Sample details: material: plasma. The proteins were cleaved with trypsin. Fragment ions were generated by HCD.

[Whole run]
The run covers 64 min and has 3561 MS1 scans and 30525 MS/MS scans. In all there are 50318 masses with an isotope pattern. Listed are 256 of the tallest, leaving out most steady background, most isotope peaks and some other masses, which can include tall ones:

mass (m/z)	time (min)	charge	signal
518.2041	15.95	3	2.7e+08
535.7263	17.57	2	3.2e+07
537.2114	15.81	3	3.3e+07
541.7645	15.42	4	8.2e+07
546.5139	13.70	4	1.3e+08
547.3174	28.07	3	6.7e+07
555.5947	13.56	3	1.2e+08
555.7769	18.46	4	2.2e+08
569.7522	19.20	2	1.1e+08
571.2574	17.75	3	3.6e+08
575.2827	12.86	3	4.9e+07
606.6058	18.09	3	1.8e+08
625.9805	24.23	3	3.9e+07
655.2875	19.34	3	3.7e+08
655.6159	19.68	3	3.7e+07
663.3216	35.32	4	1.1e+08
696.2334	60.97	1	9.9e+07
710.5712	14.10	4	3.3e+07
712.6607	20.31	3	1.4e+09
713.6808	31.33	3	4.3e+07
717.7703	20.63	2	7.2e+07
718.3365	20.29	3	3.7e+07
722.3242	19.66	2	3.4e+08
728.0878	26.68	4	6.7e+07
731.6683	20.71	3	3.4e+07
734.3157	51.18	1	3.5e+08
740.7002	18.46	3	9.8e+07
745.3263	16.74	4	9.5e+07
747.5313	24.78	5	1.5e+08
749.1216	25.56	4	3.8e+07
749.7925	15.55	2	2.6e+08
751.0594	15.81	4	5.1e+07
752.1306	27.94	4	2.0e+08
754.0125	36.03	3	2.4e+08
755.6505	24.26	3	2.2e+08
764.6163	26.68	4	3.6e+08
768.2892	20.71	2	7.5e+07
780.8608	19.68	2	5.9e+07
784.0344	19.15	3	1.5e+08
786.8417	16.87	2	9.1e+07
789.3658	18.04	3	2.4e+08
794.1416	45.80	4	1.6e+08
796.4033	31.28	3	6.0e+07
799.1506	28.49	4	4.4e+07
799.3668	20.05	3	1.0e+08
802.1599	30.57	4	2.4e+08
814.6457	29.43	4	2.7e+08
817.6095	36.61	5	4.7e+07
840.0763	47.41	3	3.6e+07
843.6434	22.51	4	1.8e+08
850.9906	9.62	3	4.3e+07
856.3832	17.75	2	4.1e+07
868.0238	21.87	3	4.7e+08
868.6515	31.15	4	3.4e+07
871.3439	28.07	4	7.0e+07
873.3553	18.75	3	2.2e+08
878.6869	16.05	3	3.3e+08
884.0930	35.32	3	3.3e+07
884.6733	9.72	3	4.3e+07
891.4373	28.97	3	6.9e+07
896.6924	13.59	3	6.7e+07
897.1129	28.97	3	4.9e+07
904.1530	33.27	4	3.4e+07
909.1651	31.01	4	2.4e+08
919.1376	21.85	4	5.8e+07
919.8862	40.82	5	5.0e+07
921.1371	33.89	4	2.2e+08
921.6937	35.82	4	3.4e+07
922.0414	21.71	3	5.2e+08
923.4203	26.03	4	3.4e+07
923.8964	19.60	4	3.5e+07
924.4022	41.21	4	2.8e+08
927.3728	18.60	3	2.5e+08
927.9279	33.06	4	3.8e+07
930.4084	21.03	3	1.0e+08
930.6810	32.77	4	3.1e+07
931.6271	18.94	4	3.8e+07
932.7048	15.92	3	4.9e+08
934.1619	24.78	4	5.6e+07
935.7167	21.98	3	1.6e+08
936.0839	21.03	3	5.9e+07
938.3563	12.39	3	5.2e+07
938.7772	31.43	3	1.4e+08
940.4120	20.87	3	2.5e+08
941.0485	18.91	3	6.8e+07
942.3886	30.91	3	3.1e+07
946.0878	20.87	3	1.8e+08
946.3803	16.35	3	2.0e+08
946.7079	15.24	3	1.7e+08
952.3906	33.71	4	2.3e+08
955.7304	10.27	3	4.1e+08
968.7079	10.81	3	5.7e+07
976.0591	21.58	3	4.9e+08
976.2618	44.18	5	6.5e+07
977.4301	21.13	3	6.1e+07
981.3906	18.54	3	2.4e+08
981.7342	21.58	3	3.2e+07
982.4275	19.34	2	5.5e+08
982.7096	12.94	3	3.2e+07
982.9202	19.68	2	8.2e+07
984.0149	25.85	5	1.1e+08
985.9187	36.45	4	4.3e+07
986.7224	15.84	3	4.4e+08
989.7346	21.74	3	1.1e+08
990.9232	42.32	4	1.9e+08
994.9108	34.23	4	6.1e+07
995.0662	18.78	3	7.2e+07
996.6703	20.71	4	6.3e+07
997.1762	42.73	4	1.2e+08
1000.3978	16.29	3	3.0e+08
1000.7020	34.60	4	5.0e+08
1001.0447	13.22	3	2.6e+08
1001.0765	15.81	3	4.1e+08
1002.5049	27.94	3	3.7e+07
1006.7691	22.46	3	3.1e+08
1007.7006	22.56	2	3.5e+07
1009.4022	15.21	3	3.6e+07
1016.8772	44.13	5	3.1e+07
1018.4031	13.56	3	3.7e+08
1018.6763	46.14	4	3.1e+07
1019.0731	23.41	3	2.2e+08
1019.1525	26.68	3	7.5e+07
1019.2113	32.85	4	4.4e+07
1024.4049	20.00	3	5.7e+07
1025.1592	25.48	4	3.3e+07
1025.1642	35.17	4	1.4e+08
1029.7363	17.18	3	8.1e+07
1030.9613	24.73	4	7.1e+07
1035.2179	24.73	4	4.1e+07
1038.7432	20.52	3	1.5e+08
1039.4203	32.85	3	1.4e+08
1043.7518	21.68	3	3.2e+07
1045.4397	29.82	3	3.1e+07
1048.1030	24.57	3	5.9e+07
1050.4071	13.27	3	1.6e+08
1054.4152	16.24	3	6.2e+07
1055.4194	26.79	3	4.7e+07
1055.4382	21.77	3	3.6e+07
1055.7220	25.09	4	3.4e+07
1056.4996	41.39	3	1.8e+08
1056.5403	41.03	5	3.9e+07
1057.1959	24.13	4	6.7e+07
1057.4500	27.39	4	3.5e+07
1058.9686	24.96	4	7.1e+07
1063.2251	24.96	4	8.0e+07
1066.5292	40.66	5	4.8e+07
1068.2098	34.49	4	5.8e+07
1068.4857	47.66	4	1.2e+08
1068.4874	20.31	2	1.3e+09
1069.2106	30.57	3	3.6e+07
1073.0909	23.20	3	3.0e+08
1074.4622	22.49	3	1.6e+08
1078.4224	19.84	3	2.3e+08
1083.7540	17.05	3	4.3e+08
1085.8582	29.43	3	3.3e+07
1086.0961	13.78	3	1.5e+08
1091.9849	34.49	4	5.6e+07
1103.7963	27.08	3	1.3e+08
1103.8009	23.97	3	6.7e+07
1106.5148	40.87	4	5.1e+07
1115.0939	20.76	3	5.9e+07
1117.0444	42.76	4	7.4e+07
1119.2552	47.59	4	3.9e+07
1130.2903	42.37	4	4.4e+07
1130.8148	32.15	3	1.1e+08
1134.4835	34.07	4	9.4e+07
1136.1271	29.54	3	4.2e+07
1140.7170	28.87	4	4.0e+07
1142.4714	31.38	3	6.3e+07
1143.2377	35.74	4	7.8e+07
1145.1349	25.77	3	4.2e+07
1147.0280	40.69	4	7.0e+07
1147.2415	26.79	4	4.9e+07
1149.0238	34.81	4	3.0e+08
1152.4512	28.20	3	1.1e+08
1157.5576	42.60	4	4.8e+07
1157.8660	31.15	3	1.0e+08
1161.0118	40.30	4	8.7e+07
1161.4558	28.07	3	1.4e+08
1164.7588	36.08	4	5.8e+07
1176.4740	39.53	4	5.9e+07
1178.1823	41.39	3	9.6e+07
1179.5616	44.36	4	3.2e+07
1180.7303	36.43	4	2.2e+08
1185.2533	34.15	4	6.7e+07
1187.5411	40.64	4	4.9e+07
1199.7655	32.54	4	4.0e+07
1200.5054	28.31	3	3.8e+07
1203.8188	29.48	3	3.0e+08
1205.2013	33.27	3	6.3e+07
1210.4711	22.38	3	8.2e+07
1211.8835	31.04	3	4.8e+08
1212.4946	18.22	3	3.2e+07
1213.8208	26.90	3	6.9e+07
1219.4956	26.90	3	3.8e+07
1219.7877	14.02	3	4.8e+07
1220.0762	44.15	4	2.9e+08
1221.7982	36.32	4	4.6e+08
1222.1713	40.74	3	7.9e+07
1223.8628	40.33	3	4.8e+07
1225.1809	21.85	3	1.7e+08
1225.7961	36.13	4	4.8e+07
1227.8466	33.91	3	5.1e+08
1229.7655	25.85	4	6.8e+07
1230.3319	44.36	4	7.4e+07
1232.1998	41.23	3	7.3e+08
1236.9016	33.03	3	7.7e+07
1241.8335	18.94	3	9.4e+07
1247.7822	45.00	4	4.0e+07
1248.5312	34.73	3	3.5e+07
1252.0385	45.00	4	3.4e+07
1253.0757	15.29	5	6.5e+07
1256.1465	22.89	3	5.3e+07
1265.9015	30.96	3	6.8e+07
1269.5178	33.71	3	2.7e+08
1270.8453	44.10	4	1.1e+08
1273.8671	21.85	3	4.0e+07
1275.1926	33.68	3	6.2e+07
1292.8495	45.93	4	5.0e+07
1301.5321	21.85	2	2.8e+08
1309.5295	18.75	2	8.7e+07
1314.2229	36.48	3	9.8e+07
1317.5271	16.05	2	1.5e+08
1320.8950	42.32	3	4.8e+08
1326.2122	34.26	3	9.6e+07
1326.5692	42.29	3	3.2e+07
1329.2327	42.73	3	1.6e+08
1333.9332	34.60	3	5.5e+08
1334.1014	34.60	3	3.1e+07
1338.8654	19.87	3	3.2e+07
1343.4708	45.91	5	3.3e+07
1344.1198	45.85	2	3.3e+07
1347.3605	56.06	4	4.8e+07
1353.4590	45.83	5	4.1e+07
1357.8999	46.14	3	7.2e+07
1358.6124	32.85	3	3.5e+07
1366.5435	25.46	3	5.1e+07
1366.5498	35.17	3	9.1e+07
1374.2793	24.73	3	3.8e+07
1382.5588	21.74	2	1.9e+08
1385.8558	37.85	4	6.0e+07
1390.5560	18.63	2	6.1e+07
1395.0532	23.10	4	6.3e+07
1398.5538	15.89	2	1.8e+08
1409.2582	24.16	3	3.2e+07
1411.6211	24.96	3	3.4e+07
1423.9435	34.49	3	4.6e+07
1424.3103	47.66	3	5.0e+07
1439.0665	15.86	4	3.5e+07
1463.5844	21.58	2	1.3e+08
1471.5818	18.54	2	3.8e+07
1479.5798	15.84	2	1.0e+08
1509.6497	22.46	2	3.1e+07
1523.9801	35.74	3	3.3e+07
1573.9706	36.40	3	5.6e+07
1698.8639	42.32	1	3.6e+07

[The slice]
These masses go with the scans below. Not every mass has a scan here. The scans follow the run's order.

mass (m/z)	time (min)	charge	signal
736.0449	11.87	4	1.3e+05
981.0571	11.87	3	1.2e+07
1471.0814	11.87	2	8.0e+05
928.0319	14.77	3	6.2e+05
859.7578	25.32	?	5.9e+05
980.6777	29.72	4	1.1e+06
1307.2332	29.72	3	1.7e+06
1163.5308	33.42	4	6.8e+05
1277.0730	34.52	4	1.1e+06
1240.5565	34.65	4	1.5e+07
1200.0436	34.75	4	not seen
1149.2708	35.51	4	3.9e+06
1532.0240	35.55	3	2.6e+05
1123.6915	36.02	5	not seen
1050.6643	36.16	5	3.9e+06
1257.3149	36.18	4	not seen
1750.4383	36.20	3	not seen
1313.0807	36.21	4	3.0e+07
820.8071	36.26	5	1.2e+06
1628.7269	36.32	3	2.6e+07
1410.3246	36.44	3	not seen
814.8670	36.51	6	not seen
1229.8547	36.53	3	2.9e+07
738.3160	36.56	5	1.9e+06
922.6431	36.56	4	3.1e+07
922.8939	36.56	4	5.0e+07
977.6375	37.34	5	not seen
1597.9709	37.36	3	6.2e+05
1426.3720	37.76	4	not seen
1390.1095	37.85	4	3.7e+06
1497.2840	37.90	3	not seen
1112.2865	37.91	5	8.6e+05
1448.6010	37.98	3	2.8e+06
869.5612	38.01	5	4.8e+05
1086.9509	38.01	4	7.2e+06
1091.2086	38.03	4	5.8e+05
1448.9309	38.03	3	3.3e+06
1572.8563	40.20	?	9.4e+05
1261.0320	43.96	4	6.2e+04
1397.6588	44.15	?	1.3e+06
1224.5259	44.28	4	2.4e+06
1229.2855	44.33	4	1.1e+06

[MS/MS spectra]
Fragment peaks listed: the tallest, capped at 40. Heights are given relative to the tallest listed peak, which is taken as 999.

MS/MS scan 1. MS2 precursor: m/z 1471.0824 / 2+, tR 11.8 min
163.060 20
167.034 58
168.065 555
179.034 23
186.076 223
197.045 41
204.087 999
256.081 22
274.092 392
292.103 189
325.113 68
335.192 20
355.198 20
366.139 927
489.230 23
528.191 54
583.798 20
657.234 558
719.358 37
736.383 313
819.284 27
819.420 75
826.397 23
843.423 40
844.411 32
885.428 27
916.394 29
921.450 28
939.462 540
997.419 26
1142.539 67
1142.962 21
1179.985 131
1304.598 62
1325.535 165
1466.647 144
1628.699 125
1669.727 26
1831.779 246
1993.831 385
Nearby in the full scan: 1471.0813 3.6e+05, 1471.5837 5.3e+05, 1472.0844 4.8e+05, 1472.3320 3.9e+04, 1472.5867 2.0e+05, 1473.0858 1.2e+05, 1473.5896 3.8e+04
Potential peptides:
  LSSN[Glycan:HexNAc4Hex5NeuAc2]STK (prob. 90%)
Peak assignments:
163.060 20 none
167.034 58 none
168.065 555 oxonium HexNAc-2H2O
179.034 23 none
186.076 223 oxonium HexNAc-H2O
197.045 41 none
204.087 999 oxonium HexNAc
256.081 22 none
274.092 392 oxonium NeuAc-H2O
292.103 189 oxonium NeuAc
325.113 68 none
335.192 20 y3
355.198 20 none
366.139 927 oxonium HexHexNAc
489.230 23 b5
528.191 54 oxonium Hex2HexNAc
583.798 20 none
657.234 558 oxonium HexHexNAcNeuAc
719.358 37 none
736.383 313 Y0
819.284 27 none
819.420 75 none
826.397 23 none
843.423 40 none
844.411 32 none
885.428 27 none
916.394 29 none
921.450 28 none
939.462 540 Y1
997.419 26 none
1142.539 67 Y2
1142.962 21 none
1179.985 131 none
1304.598 62 Y3
1325.535 165 none
1466.647 144 Y4
1628.699 125 Y5
1669.727 26 none
1831.779 246 none
1993.831 385 none

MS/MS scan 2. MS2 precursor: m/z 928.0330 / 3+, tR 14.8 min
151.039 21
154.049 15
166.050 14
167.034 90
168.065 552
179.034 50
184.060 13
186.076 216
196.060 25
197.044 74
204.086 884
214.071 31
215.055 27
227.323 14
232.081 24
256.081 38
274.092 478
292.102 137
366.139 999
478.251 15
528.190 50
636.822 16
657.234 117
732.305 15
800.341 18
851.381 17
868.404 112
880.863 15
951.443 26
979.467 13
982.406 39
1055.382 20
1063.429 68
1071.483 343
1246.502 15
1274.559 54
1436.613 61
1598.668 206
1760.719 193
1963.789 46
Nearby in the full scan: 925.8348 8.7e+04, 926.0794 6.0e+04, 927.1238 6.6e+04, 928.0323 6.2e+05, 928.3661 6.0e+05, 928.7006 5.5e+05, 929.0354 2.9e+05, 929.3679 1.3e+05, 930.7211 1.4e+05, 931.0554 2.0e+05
Potential peptides: none found

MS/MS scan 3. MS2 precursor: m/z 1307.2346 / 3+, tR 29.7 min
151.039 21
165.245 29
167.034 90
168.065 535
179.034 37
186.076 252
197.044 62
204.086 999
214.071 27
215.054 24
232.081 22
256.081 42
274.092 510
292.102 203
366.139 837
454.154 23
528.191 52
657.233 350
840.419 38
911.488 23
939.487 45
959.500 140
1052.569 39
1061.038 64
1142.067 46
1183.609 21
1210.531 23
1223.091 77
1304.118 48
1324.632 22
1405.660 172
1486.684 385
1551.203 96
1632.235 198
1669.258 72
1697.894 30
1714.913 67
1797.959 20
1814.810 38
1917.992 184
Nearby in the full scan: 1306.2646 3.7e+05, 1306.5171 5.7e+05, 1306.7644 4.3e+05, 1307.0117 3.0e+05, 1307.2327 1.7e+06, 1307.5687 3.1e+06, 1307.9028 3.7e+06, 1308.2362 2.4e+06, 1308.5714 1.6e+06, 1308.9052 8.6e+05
Potential peptides:
  LGTSLSSGHVLMN[Glycan:HexNAc4Hex5NeuAc2]GTLK (prob. 90%)
Peak assignments:
151.039 21 none
165.245 29 none
167.034 90 none
168.065 535 oxonium HexNAc-2H2O
179.034 37 none
186.076 252 oxonium HexNAc-H2O
197.044 62 none
204.086 999 oxonium HexNAc
214.071 27 none
215.054 24 none
232.081 22 none
256.081 42 none
274.092 510 oxonium NeuAc-H2O
292.102 203 oxonium NeuAc
366.139 837 oxonium HexHexNAc
454.154 23 none
528.191 52 oxonium Hex2HexNAc
657.233 350 oxonium HexHexNAcNeuAc
840.419 38 b9
911.488 23 none
939.487 45 b10
959.500 140 Y1++
1052.569 39 b11
1061.038 64 Y2++
1142.067 46 Y3++
1183.609 21 b12
1210.531 23 none
1223.091 77 Y4++
1304.118 48 Y5++
1324.632 22 none
1405.660 172 none
1486.684 385 none
1551.203 96 none
1632.235 198 none
1669.258 72 none
1697.894 30 none
1714.913 67 Y0
1797.959 20 none
1814.810 38 none
1917.992 184 Y1

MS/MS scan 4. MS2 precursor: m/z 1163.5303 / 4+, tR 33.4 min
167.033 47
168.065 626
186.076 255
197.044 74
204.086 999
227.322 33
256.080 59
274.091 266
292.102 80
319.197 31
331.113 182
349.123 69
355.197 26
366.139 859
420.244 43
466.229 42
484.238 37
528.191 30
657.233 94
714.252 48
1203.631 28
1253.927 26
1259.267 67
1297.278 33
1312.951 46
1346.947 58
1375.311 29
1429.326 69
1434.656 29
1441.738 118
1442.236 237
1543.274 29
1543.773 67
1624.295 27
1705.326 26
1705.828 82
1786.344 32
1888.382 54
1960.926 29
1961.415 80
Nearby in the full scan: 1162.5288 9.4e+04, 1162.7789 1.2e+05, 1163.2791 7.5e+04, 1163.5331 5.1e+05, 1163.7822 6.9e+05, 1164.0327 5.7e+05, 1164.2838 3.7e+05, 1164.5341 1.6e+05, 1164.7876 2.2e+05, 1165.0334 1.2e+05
Potential peptides: unknown

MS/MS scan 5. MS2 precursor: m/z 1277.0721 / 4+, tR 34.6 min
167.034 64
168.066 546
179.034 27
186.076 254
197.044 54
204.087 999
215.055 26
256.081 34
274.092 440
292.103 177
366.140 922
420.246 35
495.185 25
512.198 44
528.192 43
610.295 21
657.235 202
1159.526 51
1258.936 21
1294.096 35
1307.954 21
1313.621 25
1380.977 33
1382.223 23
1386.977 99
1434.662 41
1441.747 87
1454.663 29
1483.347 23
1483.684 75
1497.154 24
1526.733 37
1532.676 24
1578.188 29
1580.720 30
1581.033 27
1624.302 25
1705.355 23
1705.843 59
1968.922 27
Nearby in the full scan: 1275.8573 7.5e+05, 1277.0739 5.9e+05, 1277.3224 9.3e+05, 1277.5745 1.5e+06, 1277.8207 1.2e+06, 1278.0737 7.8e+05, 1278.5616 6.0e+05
Potential peptides: unassigned

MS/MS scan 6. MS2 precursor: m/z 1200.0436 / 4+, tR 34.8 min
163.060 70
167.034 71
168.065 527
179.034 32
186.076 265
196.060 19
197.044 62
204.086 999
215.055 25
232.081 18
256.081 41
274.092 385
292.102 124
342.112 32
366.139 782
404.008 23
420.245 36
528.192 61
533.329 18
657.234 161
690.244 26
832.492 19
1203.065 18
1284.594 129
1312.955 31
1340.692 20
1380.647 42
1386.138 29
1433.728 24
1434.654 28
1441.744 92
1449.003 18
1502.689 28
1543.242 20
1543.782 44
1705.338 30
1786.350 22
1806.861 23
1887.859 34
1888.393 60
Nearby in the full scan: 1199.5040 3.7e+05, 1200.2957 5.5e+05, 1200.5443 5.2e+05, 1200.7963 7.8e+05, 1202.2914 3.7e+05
Potential peptides: unknown

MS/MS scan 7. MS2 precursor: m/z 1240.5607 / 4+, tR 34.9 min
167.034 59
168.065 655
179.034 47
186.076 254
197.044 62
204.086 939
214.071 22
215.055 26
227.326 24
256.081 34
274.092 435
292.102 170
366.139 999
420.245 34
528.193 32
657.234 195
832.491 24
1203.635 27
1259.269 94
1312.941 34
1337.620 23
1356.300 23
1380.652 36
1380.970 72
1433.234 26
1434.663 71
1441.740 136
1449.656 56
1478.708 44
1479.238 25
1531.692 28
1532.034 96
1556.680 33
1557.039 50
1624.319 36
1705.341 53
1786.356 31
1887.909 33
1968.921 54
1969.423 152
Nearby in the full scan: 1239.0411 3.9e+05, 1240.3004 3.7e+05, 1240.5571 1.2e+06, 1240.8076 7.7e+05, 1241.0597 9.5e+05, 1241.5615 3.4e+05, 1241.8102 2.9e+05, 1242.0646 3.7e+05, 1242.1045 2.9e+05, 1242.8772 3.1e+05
Potential peptides: no reliable match

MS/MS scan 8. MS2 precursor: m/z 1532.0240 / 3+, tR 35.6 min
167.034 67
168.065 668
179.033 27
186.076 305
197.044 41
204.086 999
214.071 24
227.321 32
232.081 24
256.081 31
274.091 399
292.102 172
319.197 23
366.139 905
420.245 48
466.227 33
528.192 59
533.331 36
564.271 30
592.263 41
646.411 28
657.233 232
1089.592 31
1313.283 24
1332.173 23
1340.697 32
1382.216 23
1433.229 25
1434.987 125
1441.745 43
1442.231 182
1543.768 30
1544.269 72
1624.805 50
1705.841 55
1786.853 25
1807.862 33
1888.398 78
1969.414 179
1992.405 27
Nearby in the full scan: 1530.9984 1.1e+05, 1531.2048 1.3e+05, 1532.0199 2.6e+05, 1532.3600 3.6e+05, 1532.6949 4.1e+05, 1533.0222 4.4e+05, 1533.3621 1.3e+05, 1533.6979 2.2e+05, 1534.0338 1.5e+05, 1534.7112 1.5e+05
Potential peptides: not identified

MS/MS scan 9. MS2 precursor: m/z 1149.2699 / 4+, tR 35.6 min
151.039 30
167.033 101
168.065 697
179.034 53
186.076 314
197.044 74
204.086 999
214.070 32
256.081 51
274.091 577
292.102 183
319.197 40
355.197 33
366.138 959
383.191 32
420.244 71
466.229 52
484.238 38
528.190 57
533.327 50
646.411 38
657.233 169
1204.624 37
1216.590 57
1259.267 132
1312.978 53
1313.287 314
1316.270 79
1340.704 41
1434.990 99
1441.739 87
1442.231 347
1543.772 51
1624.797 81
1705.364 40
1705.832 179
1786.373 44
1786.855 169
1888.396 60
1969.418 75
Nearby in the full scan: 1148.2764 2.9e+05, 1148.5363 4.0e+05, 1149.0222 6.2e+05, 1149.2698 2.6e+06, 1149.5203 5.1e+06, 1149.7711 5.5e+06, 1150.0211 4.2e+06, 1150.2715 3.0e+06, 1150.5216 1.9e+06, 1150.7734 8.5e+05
Potential peptides: no reliable match

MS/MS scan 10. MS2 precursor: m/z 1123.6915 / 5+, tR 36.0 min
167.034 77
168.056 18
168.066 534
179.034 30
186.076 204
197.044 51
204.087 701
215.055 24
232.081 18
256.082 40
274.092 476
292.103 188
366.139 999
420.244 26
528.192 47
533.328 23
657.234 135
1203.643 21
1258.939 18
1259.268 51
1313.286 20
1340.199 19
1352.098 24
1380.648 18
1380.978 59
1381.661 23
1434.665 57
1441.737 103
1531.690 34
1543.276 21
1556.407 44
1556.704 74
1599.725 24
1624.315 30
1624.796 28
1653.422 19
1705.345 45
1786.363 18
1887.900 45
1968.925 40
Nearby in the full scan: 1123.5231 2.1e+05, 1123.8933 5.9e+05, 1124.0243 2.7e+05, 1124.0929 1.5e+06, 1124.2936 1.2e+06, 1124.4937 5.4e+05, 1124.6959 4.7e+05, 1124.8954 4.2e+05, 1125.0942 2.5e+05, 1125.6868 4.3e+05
Potential peptides: no peptide assigned

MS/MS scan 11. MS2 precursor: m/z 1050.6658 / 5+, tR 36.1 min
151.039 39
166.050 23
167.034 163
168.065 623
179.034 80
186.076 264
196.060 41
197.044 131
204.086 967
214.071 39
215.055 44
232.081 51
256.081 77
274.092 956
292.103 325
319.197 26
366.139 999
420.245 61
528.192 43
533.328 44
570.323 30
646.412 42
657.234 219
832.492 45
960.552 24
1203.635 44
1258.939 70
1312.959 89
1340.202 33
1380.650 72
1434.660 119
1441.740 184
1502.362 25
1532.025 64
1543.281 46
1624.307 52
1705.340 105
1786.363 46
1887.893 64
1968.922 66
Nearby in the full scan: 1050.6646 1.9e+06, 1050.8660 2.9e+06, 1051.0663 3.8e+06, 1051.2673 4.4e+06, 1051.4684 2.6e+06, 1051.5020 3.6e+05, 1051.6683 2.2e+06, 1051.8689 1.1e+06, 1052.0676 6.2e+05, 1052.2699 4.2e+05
Potential peptides:
  MVSHHN[Glycan:HexNAc5Hex6NeuAc2]LTTGATLINEQWLLTTAK (prob. 90%)
Peak assignments:
151.039 39 none
166.050 23 none
167.034 163 none
168.065 623 oxonium HexNAc-2H2O
179.034 80 none
186.076 264 oxonium HexNAc-H2O
196.060 41 none
197.044 131 none
204.086 967 oxonium HexNAc
214.071 39 none
215.055 44 none
232.081 51 none
256.081 77 none
274.092 956 oxonium NeuAc-H2O
292.103 325 oxonium NeuAc
319.197 26 y3
366.139 999 oxonium HexHexNAc
420.245 61 y4
528.192 43 oxonium Hex2HexNAc
533.328 44 y5
570.323 30 none
646.412 42 y6
657.234 219 oxonium HexHexNAcNeuAc
832.492 45 y7
960.552 24 y8
1203.635 44 y10
1258.939 70 none
1312.959 89 none
1340.202 33 Y0++
1380.650 72 none
1434.660 119 none
1441.740 184 Y1++
1502.362 25 none
1532.025 64 none
1543.281 46 Y2++
1624.307 52 Y3++
1705.340 105 Y4++
1786.363 46 Y5++
1887.893 64 none
1968.922 66 none

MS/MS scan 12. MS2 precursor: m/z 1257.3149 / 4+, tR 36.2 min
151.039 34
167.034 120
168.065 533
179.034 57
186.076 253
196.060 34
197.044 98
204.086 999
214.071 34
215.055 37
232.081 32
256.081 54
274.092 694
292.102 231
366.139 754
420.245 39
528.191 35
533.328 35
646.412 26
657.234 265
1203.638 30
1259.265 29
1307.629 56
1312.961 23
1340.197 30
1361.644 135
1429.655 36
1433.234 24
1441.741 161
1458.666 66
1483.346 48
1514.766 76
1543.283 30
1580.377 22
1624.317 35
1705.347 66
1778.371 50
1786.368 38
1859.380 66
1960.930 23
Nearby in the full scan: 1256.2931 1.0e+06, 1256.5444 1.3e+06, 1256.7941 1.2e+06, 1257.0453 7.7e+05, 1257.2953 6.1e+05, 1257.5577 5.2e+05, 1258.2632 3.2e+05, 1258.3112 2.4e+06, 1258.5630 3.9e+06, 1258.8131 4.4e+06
Potential peptides: unidentified

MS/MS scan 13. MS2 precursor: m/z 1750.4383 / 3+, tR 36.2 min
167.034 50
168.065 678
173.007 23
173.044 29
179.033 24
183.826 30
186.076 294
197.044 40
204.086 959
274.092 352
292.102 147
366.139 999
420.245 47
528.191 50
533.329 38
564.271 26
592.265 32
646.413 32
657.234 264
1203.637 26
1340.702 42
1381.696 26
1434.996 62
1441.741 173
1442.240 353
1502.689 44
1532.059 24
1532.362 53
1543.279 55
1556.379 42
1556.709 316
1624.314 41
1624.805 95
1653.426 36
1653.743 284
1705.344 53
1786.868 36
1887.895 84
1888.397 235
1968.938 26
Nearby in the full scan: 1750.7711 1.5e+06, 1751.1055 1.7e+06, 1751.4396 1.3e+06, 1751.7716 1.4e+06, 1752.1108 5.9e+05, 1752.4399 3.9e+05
Potential peptides:
  MVSHHN[Glycan:HexNAc5Hex6NeuAc2]LTTGATLINEQWLLTTAK (prob. 90%)
Peak assignments:
167.034 50 none
168.065 678 oxonium HexNAc-2H2O
173.007 23 none
173.044 29 none
179.033 24 none
183.826 30 none
186.076 294 oxonium HexNAc-H2O
197.044 40 none
204.086 959 oxonium HexNAc
274.092 352 oxonium NeuAc-H2O
292.102 147 oxonium NeuAc
366.139 999 oxonium HexHexNAc
420.245 47 y4
528.191 50 oxonium Hex2HexNAc
533.329 38 y5
564.271 26 a5
592.265 32 b5
646.413 32 y6
657.234 264 oxonium HexHexNAcNeuAc
1203.637 26 y10
1340.702 42 none
1381.696 26 none
1434.996 62 none
1441.741 173 Y1++
1442.240 353 Y1++ 13C
1502.689 44 none
1532.059 24 none
1532.362 53 none
1543.279 55 Y2++
1556.379 42 none
1556.709 316 none
1624.314 41 Y3++
1624.805 95 Y3++ 13C
1653.426 36 none
1653.743 284 none
1705.344 53 Y4++
1786.868 36 none
1887.895 84 none
1888.397 235 none
1968.938 26 none

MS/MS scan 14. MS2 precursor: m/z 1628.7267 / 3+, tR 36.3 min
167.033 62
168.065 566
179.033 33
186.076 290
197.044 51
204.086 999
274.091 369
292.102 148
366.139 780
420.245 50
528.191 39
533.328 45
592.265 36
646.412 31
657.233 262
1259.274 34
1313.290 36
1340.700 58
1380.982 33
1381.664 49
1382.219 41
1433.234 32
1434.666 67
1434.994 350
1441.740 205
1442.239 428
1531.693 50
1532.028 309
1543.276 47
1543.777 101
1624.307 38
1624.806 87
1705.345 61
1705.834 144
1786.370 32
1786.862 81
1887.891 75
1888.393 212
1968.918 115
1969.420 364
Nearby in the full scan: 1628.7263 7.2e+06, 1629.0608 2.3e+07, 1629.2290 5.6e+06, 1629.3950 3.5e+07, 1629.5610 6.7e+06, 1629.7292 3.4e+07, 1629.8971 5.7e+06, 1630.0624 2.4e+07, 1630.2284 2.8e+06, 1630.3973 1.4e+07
Potential peptides: unknown

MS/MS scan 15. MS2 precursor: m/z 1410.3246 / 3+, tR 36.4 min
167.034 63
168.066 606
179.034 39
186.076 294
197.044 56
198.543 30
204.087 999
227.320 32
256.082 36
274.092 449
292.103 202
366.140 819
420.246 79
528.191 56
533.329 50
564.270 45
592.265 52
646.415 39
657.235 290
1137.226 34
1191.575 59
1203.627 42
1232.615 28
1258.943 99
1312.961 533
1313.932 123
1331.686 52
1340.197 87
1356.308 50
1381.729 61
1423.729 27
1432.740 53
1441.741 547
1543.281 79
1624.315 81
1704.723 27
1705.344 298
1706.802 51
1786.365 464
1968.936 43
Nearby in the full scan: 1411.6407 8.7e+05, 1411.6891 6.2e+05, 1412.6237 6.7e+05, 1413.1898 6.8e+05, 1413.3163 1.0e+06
Potential peptides:
  MVSHHN[Glycan:HexNAc3Hex4NeuAc1]LTTGATLINEQWLLTTAK via the M+1 peak (prob. 90%)
Peak assignments:
167.034 63 none
168.066 606 oxonium HexNAc-2H2O
179.034 39 none
186.076 294 oxonium HexNAc-H2O
197.044 56 none
198.543 30 none
204.087 999 oxonium HexNAc
227.320 32 none
256.082 36 none
274.092 449 oxonium NeuAc-H2O
292.103 202 oxonium NeuAc
366.140 819 oxonium HexHexNAc
420.246 79 y4
528.191 56 oxonium Hex2HexNAc
533.329 50 y5
564.270 45 a5
592.265 52 b5
646.415 39 y6
657.235 290 oxonium HexHexNAcNeuAc
1137.226 34 Y4+++
1191.575 59 none
1203.627 42 y10
1232.615 28 none
1258.943 99 none
1312.961 533 none
1313.932 123 none
1331.686 52 none
1340.197 87 Y0++
1356.308 50 none
1381.729 61 none
1423.729 27 none
1432.740 53 none
1441.741 547 Y1++
1543.281 79 Y2++
1624.315 81 Y3++
1704.723 27 none
1705.344 298 Y4++
1706.802 51 none
1786.365 464 Y5++
1968.936 43 none

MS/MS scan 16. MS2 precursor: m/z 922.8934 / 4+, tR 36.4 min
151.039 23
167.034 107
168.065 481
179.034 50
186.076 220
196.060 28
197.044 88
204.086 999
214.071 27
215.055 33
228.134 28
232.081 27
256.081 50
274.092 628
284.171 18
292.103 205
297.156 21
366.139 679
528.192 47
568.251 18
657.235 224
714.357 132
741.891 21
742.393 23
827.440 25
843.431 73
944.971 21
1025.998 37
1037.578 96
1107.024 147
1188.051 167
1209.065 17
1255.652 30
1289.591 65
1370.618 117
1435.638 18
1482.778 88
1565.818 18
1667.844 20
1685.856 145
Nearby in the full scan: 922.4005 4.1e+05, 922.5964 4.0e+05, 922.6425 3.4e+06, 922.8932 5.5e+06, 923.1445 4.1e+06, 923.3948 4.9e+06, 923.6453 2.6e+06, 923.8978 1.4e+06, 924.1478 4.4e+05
Potential peptides:
  N[Glycan:HexNAc4Hex5NeuAc2]LSMPLLPADFHK via the M+1 peak (prob. 90%)
Peak assignments:
151.039 23 none
167.034 107 none
168.065 481 oxonium HexNAc-2H2O
179.034 50 none
186.076 220 oxonium HexNAc-H2O
196.060 28 none
197.044 88 none
204.086 999 oxonium HexNAc
214.071 27 none
215.055 33 none
228.134 28 b2
232.081 27 none
256.081 50 none
274.092 628 oxonium NeuAc-H2O
284.171 18 y2
292.103 205 oxonium NeuAc
297.156 21 b3-H2O
366.139 679 oxonium HexHexNAc
528.192 47 oxonium Hex2HexNAc
568.251 18 int(PADFH)
657.235 224 oxonium HexHexNAcNeuAc
714.357 132 y6
741.891 21 Y0++
742.393 23 Y0++ 13C
827.440 25 y7
843.431 73 Y1++
944.971 21 Y2++
1025.998 37 Y3++
1037.578 96 y9
1107.024 147 Y4++
1188.051 167 Y5++
1209.065 17 none
1255.652 30 y11
1289.591 65 none
1370.618 117 none
1435.638 18 none
1482.778 88 Y0
1565.818 18 none
1667.844 20 none
1685.856 145 Y1

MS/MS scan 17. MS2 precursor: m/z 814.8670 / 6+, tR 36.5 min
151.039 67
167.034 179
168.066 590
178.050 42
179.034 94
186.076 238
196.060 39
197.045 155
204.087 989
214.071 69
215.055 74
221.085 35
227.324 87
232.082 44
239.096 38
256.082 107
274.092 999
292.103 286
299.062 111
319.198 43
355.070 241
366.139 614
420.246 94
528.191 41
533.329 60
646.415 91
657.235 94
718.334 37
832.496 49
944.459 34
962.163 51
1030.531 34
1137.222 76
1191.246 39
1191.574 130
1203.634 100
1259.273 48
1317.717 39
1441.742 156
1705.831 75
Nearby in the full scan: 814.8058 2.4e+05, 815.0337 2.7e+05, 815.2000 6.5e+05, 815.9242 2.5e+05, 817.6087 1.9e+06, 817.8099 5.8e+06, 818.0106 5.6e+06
Potential peptides: no confident match

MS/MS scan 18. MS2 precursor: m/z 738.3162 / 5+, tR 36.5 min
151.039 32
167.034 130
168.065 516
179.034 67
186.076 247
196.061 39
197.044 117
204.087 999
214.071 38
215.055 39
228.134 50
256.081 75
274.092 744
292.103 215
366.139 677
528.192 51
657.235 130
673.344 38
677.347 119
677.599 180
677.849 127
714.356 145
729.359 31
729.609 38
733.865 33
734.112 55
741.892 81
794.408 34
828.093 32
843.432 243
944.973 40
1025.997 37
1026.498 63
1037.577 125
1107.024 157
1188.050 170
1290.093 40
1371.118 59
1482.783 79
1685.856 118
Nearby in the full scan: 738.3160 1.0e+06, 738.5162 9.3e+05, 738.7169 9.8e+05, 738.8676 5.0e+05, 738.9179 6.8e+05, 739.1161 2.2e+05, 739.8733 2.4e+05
Potential peptides:
  N[Glycan:HexNAc4Hex5NeuAc2]LSMPLLPADFHK (prob. 90%)
Peak assignments:
151.039 32 none
167.034 130 none
168.065 516 oxonium HexNAc-2H2O
179.034 67 none
186.076 247 oxonium HexNAc-H2O
196.061 39 none
197.044 117 none
204.087 999 oxonium HexNAc
214.071 38 none
215.055 39 none
228.134 50 b2
256.081 75 none
274.092 744 oxonium NeuAc-H2O
292.103 215 oxonium NeuAc
366.139 677 oxonium HexHexNAc
528.192 51 oxonium Hex2HexNAc
657.235 130 oxonium HexHexNAcNeuAc
673.344 38 none
677.347 119 none
677.599 180 none
677.849 127 none
714.356 145 y6
729.359 31 none
729.609 38 none
733.865 33 none
734.112 55 none
741.892 81 Y0++
794.408 34 none
828.093 32 none
843.432 243 Y1++
944.973 40 Y2++
1025.997 37 Y3++
1026.498 63 Y3++ 13C
1037.577 125 y9
1107.024 157 Y4++
1188.050 170 Y5++
1290.093 40 none
1371.118 59 none
1482.783 79 Y0
1685.856 118 Y1

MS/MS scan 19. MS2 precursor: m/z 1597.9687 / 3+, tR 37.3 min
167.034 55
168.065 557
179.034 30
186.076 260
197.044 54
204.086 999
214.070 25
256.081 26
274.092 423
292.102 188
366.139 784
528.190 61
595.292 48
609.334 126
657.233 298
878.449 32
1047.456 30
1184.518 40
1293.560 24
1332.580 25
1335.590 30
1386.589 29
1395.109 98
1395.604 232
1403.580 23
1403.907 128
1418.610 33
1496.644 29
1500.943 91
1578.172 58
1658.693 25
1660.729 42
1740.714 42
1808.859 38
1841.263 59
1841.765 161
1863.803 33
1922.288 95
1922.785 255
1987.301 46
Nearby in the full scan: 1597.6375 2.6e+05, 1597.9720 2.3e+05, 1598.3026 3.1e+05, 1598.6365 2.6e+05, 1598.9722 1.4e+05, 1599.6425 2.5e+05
Potential peptides:
  SPYYN[Glycan:HexNAc4Hex5NeuAc2]VSDEISFHC[Carbamidomethyl]YDGYTLR via the M+1 peak (prob. 90%)
Peak assignments:
167.034 55 none
168.065 557 oxonium HexNAc-2H2O
179.034 30 none
186.076 260 oxonium HexNAc-H2O
197.044 54 none
204.086 999 oxonium HexNAc
214.070 25 none
256.081 26 none
274.092 423 oxonium NeuAc-H2O
292.102 188 oxonium NeuAc
366.139 784 oxonium HexHexNAc
528.190 61 oxonium Hex2HexNAc
595.292 48 none
609.334 126 y5
657.233 298 oxonium HexHexNAcNeuAc
878.449 32 none
1047.456 30 y8
1184.518 40 y9
1293.560 24 Y0++
1332.580 25 none
1335.590 30 none
1386.589 29 none
1395.109 98 Y1++
1395.604 232 Y1++ 13C
1403.580 23 none
1403.907 128 none
1418.610 33 y11
1496.644 29 Y2++
1500.943 91 none
1578.172 58 none
1658.693 25 Y4++
1660.729 42 y13
1740.714 42 none
1808.859 38 none
1841.263 59 none
1841.765 161 none
1863.803 33 none
1922.288 95 none
1922.785 255 none
1987.301 46 none

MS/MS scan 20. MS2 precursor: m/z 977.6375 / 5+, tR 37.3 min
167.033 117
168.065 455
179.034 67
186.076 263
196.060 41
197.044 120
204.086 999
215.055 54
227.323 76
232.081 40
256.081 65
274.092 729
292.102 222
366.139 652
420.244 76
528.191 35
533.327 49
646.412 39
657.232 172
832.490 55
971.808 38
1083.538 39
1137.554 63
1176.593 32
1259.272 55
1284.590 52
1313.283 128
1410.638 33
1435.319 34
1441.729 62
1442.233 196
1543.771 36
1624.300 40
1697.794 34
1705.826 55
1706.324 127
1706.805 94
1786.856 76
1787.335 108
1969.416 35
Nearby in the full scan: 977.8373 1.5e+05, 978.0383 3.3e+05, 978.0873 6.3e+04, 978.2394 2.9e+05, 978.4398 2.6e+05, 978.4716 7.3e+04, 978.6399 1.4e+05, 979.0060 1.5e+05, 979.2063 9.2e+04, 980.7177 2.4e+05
Potential peptides: unidentified

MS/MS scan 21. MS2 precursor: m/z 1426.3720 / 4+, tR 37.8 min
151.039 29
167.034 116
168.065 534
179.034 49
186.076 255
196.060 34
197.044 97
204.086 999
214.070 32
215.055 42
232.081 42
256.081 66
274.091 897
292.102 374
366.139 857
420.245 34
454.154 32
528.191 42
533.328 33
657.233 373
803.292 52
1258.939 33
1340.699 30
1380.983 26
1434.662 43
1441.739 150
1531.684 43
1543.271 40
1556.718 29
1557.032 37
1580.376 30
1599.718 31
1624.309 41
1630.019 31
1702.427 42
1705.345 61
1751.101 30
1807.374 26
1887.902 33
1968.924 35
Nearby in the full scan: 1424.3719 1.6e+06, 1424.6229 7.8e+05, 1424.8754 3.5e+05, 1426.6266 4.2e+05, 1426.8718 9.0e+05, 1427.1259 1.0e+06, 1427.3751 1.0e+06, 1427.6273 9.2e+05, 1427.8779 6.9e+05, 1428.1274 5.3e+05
Potential peptides: no confident match

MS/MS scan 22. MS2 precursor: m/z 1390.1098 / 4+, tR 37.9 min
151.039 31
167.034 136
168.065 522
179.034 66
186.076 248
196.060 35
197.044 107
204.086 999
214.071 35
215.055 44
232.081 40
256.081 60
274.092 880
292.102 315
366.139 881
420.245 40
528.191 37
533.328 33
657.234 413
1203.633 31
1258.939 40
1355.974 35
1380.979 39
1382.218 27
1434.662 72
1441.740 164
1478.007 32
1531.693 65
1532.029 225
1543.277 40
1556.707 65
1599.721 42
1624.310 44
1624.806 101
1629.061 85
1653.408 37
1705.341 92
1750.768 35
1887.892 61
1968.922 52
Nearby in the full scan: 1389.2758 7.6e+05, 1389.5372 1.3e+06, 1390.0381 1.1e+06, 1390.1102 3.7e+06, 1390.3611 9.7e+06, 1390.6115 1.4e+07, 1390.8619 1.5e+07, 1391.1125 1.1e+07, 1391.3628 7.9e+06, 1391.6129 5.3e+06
Potential peptides: no peptide assigned

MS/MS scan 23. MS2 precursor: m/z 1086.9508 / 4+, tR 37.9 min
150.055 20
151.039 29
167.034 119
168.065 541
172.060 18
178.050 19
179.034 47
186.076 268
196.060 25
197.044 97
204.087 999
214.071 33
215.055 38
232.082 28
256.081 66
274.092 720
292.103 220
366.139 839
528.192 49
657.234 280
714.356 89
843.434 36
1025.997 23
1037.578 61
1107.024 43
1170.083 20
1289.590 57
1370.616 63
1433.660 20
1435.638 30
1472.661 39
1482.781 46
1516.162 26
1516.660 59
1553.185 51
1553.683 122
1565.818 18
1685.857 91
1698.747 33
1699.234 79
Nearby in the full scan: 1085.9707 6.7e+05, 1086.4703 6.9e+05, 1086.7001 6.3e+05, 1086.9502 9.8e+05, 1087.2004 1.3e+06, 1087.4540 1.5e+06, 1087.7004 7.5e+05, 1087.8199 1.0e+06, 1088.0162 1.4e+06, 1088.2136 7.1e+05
Potential peptides: unknown

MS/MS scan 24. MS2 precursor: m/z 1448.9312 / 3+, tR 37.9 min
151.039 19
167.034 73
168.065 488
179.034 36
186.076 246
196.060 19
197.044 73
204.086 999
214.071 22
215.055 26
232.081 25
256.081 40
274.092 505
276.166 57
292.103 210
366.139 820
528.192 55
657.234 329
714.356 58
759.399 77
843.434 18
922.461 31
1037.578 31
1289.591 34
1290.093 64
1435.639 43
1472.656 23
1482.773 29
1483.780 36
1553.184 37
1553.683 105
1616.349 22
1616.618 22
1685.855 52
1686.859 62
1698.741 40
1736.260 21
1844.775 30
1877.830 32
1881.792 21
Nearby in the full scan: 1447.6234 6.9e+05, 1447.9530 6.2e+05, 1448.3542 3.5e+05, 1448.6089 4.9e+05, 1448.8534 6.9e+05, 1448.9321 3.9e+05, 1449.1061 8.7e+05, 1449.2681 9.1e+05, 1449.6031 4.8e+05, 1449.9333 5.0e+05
Potential peptides: unassigned

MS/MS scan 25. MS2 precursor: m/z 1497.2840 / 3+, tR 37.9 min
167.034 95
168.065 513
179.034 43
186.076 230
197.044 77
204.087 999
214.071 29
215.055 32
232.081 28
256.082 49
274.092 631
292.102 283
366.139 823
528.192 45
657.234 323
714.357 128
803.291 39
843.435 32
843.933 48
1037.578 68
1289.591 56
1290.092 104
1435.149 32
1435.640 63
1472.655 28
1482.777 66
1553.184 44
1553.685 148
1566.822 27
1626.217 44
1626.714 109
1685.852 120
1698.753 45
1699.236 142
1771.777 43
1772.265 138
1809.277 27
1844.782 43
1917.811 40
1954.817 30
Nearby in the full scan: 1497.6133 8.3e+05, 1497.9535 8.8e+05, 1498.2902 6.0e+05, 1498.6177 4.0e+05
Potential peptides: unassigned

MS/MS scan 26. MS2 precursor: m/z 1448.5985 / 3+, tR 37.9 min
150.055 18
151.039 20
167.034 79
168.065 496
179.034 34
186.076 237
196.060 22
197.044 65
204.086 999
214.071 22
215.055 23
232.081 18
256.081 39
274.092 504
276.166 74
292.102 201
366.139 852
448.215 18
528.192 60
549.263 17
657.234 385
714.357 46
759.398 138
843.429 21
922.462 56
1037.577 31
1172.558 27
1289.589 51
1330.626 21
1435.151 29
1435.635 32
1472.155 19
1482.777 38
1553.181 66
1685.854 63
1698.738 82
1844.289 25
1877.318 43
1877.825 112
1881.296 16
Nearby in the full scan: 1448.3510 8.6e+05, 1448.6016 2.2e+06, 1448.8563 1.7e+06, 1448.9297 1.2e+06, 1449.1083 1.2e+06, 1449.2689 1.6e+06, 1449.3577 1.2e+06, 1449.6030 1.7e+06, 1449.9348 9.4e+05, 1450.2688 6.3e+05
Potential peptides: none found

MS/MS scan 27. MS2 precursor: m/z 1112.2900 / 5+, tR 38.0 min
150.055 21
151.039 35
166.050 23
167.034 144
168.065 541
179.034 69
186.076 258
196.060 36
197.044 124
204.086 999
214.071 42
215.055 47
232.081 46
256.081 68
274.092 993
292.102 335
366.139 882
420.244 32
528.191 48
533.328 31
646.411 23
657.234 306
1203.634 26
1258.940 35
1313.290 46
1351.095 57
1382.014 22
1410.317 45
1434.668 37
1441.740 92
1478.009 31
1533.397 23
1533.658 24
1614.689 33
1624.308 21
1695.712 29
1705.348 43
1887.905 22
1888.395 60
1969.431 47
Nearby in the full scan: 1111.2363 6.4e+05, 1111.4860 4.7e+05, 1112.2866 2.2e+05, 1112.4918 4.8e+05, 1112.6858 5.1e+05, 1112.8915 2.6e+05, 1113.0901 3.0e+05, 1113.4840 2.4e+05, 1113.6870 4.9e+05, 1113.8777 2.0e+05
Potential peptides: no peptide assigned

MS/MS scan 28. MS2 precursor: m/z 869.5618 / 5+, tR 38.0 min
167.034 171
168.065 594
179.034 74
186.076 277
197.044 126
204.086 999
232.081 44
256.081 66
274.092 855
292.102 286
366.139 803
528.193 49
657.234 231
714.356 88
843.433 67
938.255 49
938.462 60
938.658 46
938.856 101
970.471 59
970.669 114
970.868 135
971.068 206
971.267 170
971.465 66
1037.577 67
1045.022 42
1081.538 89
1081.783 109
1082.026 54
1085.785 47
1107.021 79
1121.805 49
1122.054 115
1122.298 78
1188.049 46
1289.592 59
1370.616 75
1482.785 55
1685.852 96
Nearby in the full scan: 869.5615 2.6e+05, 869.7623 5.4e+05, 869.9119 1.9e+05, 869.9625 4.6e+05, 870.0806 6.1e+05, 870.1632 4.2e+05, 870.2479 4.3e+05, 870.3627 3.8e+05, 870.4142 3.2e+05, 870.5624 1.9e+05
Potential peptides: no confident match

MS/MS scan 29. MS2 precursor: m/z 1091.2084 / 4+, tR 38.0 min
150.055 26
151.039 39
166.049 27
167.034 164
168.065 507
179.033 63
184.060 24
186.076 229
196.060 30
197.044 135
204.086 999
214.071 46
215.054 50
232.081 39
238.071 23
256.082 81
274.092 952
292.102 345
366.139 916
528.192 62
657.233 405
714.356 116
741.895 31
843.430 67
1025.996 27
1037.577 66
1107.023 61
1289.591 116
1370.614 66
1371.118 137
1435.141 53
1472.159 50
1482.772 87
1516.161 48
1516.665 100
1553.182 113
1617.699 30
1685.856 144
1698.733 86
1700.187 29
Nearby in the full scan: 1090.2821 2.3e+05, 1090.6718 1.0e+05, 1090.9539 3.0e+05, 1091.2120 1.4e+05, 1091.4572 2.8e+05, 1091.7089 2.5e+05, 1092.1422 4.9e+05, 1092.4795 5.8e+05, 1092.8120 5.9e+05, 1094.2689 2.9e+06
Potential peptides: no reliable match

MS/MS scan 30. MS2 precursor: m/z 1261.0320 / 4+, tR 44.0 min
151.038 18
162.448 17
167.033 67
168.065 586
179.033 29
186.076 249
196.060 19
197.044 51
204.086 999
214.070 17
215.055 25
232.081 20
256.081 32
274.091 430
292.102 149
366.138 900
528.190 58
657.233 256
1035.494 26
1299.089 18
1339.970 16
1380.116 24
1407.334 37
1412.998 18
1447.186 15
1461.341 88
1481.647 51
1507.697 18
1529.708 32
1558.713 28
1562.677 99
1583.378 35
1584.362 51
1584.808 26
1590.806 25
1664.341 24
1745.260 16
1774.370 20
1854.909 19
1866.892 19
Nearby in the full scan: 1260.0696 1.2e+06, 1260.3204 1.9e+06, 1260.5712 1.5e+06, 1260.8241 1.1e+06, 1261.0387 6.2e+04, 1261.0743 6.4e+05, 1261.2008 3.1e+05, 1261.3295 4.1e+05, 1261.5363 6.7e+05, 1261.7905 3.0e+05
Potential peptides: no peptide assigned

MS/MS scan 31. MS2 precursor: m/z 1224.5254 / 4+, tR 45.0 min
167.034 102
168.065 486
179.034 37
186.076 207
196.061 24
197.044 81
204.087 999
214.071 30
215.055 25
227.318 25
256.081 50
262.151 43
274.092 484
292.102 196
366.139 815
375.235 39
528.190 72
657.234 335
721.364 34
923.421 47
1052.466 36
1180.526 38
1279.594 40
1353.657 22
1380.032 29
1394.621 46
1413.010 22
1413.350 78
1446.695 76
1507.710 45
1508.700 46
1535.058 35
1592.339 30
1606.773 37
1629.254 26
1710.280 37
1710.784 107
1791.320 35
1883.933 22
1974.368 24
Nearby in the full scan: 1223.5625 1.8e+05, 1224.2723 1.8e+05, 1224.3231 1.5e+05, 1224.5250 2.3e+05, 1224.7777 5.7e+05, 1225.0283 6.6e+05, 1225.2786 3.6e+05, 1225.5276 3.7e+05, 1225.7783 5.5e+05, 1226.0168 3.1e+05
Potential peptides:
  VEN[Glycan:HexNAc4Hex5NeuAc2]TTVYYLVLDVQESDC[Carbamidomethyl]SVLSR via the M+1 peak (prob. 90%)
Peak assignments:
167.034 102 none
168.065 486 oxonium HexNAc-2H2O
179.034 37 none
186.076 207 oxonium HexNAc-H2O
196.061 24 none
197.044 81 none
204.087 999 oxonium HexNAc
214.071 30 none
215.055 25 none
227.318 25 none
256.081 50 none
262.151 43 y2
274.092 484 oxonium NeuAc-H2O
292.102 196 oxonium NeuAc
366.139 815 oxonium HexHexNAc
375.235 39 y3
528.190 72 oxonium Hex2HexNAc
657.234 335 oxonium HexHexNAcNeuAc
721.364 34 y6
923.421 47 y8
1052.466 36 y9
1180.526 38 y10
1279.594 40 y11
1353.657 22 none
1380.032 29 none
1394.621 46 y12
1413.010 22 none
1413.350 78 none
1446.695 76 Y1++
1507.710 45 y13
1508.700 46 none
1535.058 35 none
1592.339 30 none
1606.773 37 y14
1629.254 26 Y3++
1710.280 37 Y4++
1710.784 107 Y4++ 13C
1791.320 35 Y5++
1883.933 22 none
1974.368 24 none

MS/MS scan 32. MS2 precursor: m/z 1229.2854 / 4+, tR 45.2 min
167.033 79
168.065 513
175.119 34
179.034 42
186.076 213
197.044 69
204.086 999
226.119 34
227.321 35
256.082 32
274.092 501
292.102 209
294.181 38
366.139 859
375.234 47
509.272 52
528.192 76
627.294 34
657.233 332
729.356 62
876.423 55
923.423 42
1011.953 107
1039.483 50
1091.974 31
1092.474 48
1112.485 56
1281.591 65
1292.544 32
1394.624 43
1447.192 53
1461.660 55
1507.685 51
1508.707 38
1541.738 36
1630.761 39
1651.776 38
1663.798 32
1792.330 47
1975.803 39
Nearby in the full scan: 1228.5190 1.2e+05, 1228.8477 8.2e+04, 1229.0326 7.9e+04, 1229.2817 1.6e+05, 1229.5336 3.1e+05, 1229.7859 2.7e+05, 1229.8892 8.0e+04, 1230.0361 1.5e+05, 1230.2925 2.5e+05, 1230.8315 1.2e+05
Potential peptides: unknown

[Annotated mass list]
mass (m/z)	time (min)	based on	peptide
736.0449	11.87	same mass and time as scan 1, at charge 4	LSSN[Glycan:HexNAc4Hex5NeuAc2]STK
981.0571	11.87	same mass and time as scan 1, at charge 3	LSSN[Glycan:HexNAc4Hex5NeuAc2]STK
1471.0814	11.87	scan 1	LSSN[Glycan:HexNAc4Hex5NeuAc2]STK
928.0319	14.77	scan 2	unknown
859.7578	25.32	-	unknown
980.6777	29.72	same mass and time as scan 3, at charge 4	LGTSLSSGHVLMN[Glycan:HexNAc4Hex5NeuAc2]GTLK
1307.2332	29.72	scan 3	LGTSLSSGHVLMN[Glycan:HexNAc4Hex5NeuAc2]GTLK
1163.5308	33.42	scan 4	unknown
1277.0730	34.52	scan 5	unknown
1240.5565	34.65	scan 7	unknown
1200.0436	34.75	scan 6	unknown
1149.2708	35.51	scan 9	unknown
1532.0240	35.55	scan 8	unknown
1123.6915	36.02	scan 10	unknown
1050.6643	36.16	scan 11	MVSHHN[Glycan:HexNAc5Hex6NeuAc2]LTTGATLINEQWLLTTAK
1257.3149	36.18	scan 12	unknown
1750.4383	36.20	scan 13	MVSHHN[Glycan:HexNAc5Hex6NeuAc2]LTTGATLINEQWLLTTAK
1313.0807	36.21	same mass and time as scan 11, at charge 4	MVSHHN[Glycan:HexNAc5Hex6NeuAc2]LTTGATLINEQWLLTTAK
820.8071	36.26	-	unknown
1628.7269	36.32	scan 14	unknown
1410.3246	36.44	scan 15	MVSHHN[Glycan:HexNAc3Hex4NeuAc1]LTTGATLINEQWLLTTAK via the M+1 peak
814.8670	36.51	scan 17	unknown
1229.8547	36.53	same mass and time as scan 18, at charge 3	N[Glycan:HexNAc4Hex5NeuAc2]LSMPLLPADFHK
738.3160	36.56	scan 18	N[Glycan:HexNAc4Hex5NeuAc2]LSMPLLPADFHK
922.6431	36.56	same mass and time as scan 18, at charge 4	N[Glycan:HexNAc4Hex5NeuAc2]LSMPLLPADFHK
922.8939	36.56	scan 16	N[Glycan:HexNAc4Hex5NeuAc2]LSMPLLPADFHK via the M+1 peak
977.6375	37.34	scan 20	unknown
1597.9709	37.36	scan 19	SPYYN[Glycan:HexNAc4Hex5NeuAc2]VSDEISFHC[Carbamidomethyl]YDGYTLR via the M+1 peak
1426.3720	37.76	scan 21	unknown
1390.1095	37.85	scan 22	unknown
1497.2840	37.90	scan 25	unknown
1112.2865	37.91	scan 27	unknown
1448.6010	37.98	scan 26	unknown
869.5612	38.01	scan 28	unknown
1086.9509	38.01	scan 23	unknown
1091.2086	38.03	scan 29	unknown
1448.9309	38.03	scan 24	unknown
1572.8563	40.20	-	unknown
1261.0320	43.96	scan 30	unknown
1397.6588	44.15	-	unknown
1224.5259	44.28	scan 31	VEN[Glycan:HexNAc4Hex5NeuAc2]TTVYYLVLDVQESDC[Carbamidomethyl]SVLSR via the M+1 peak
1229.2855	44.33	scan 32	unknown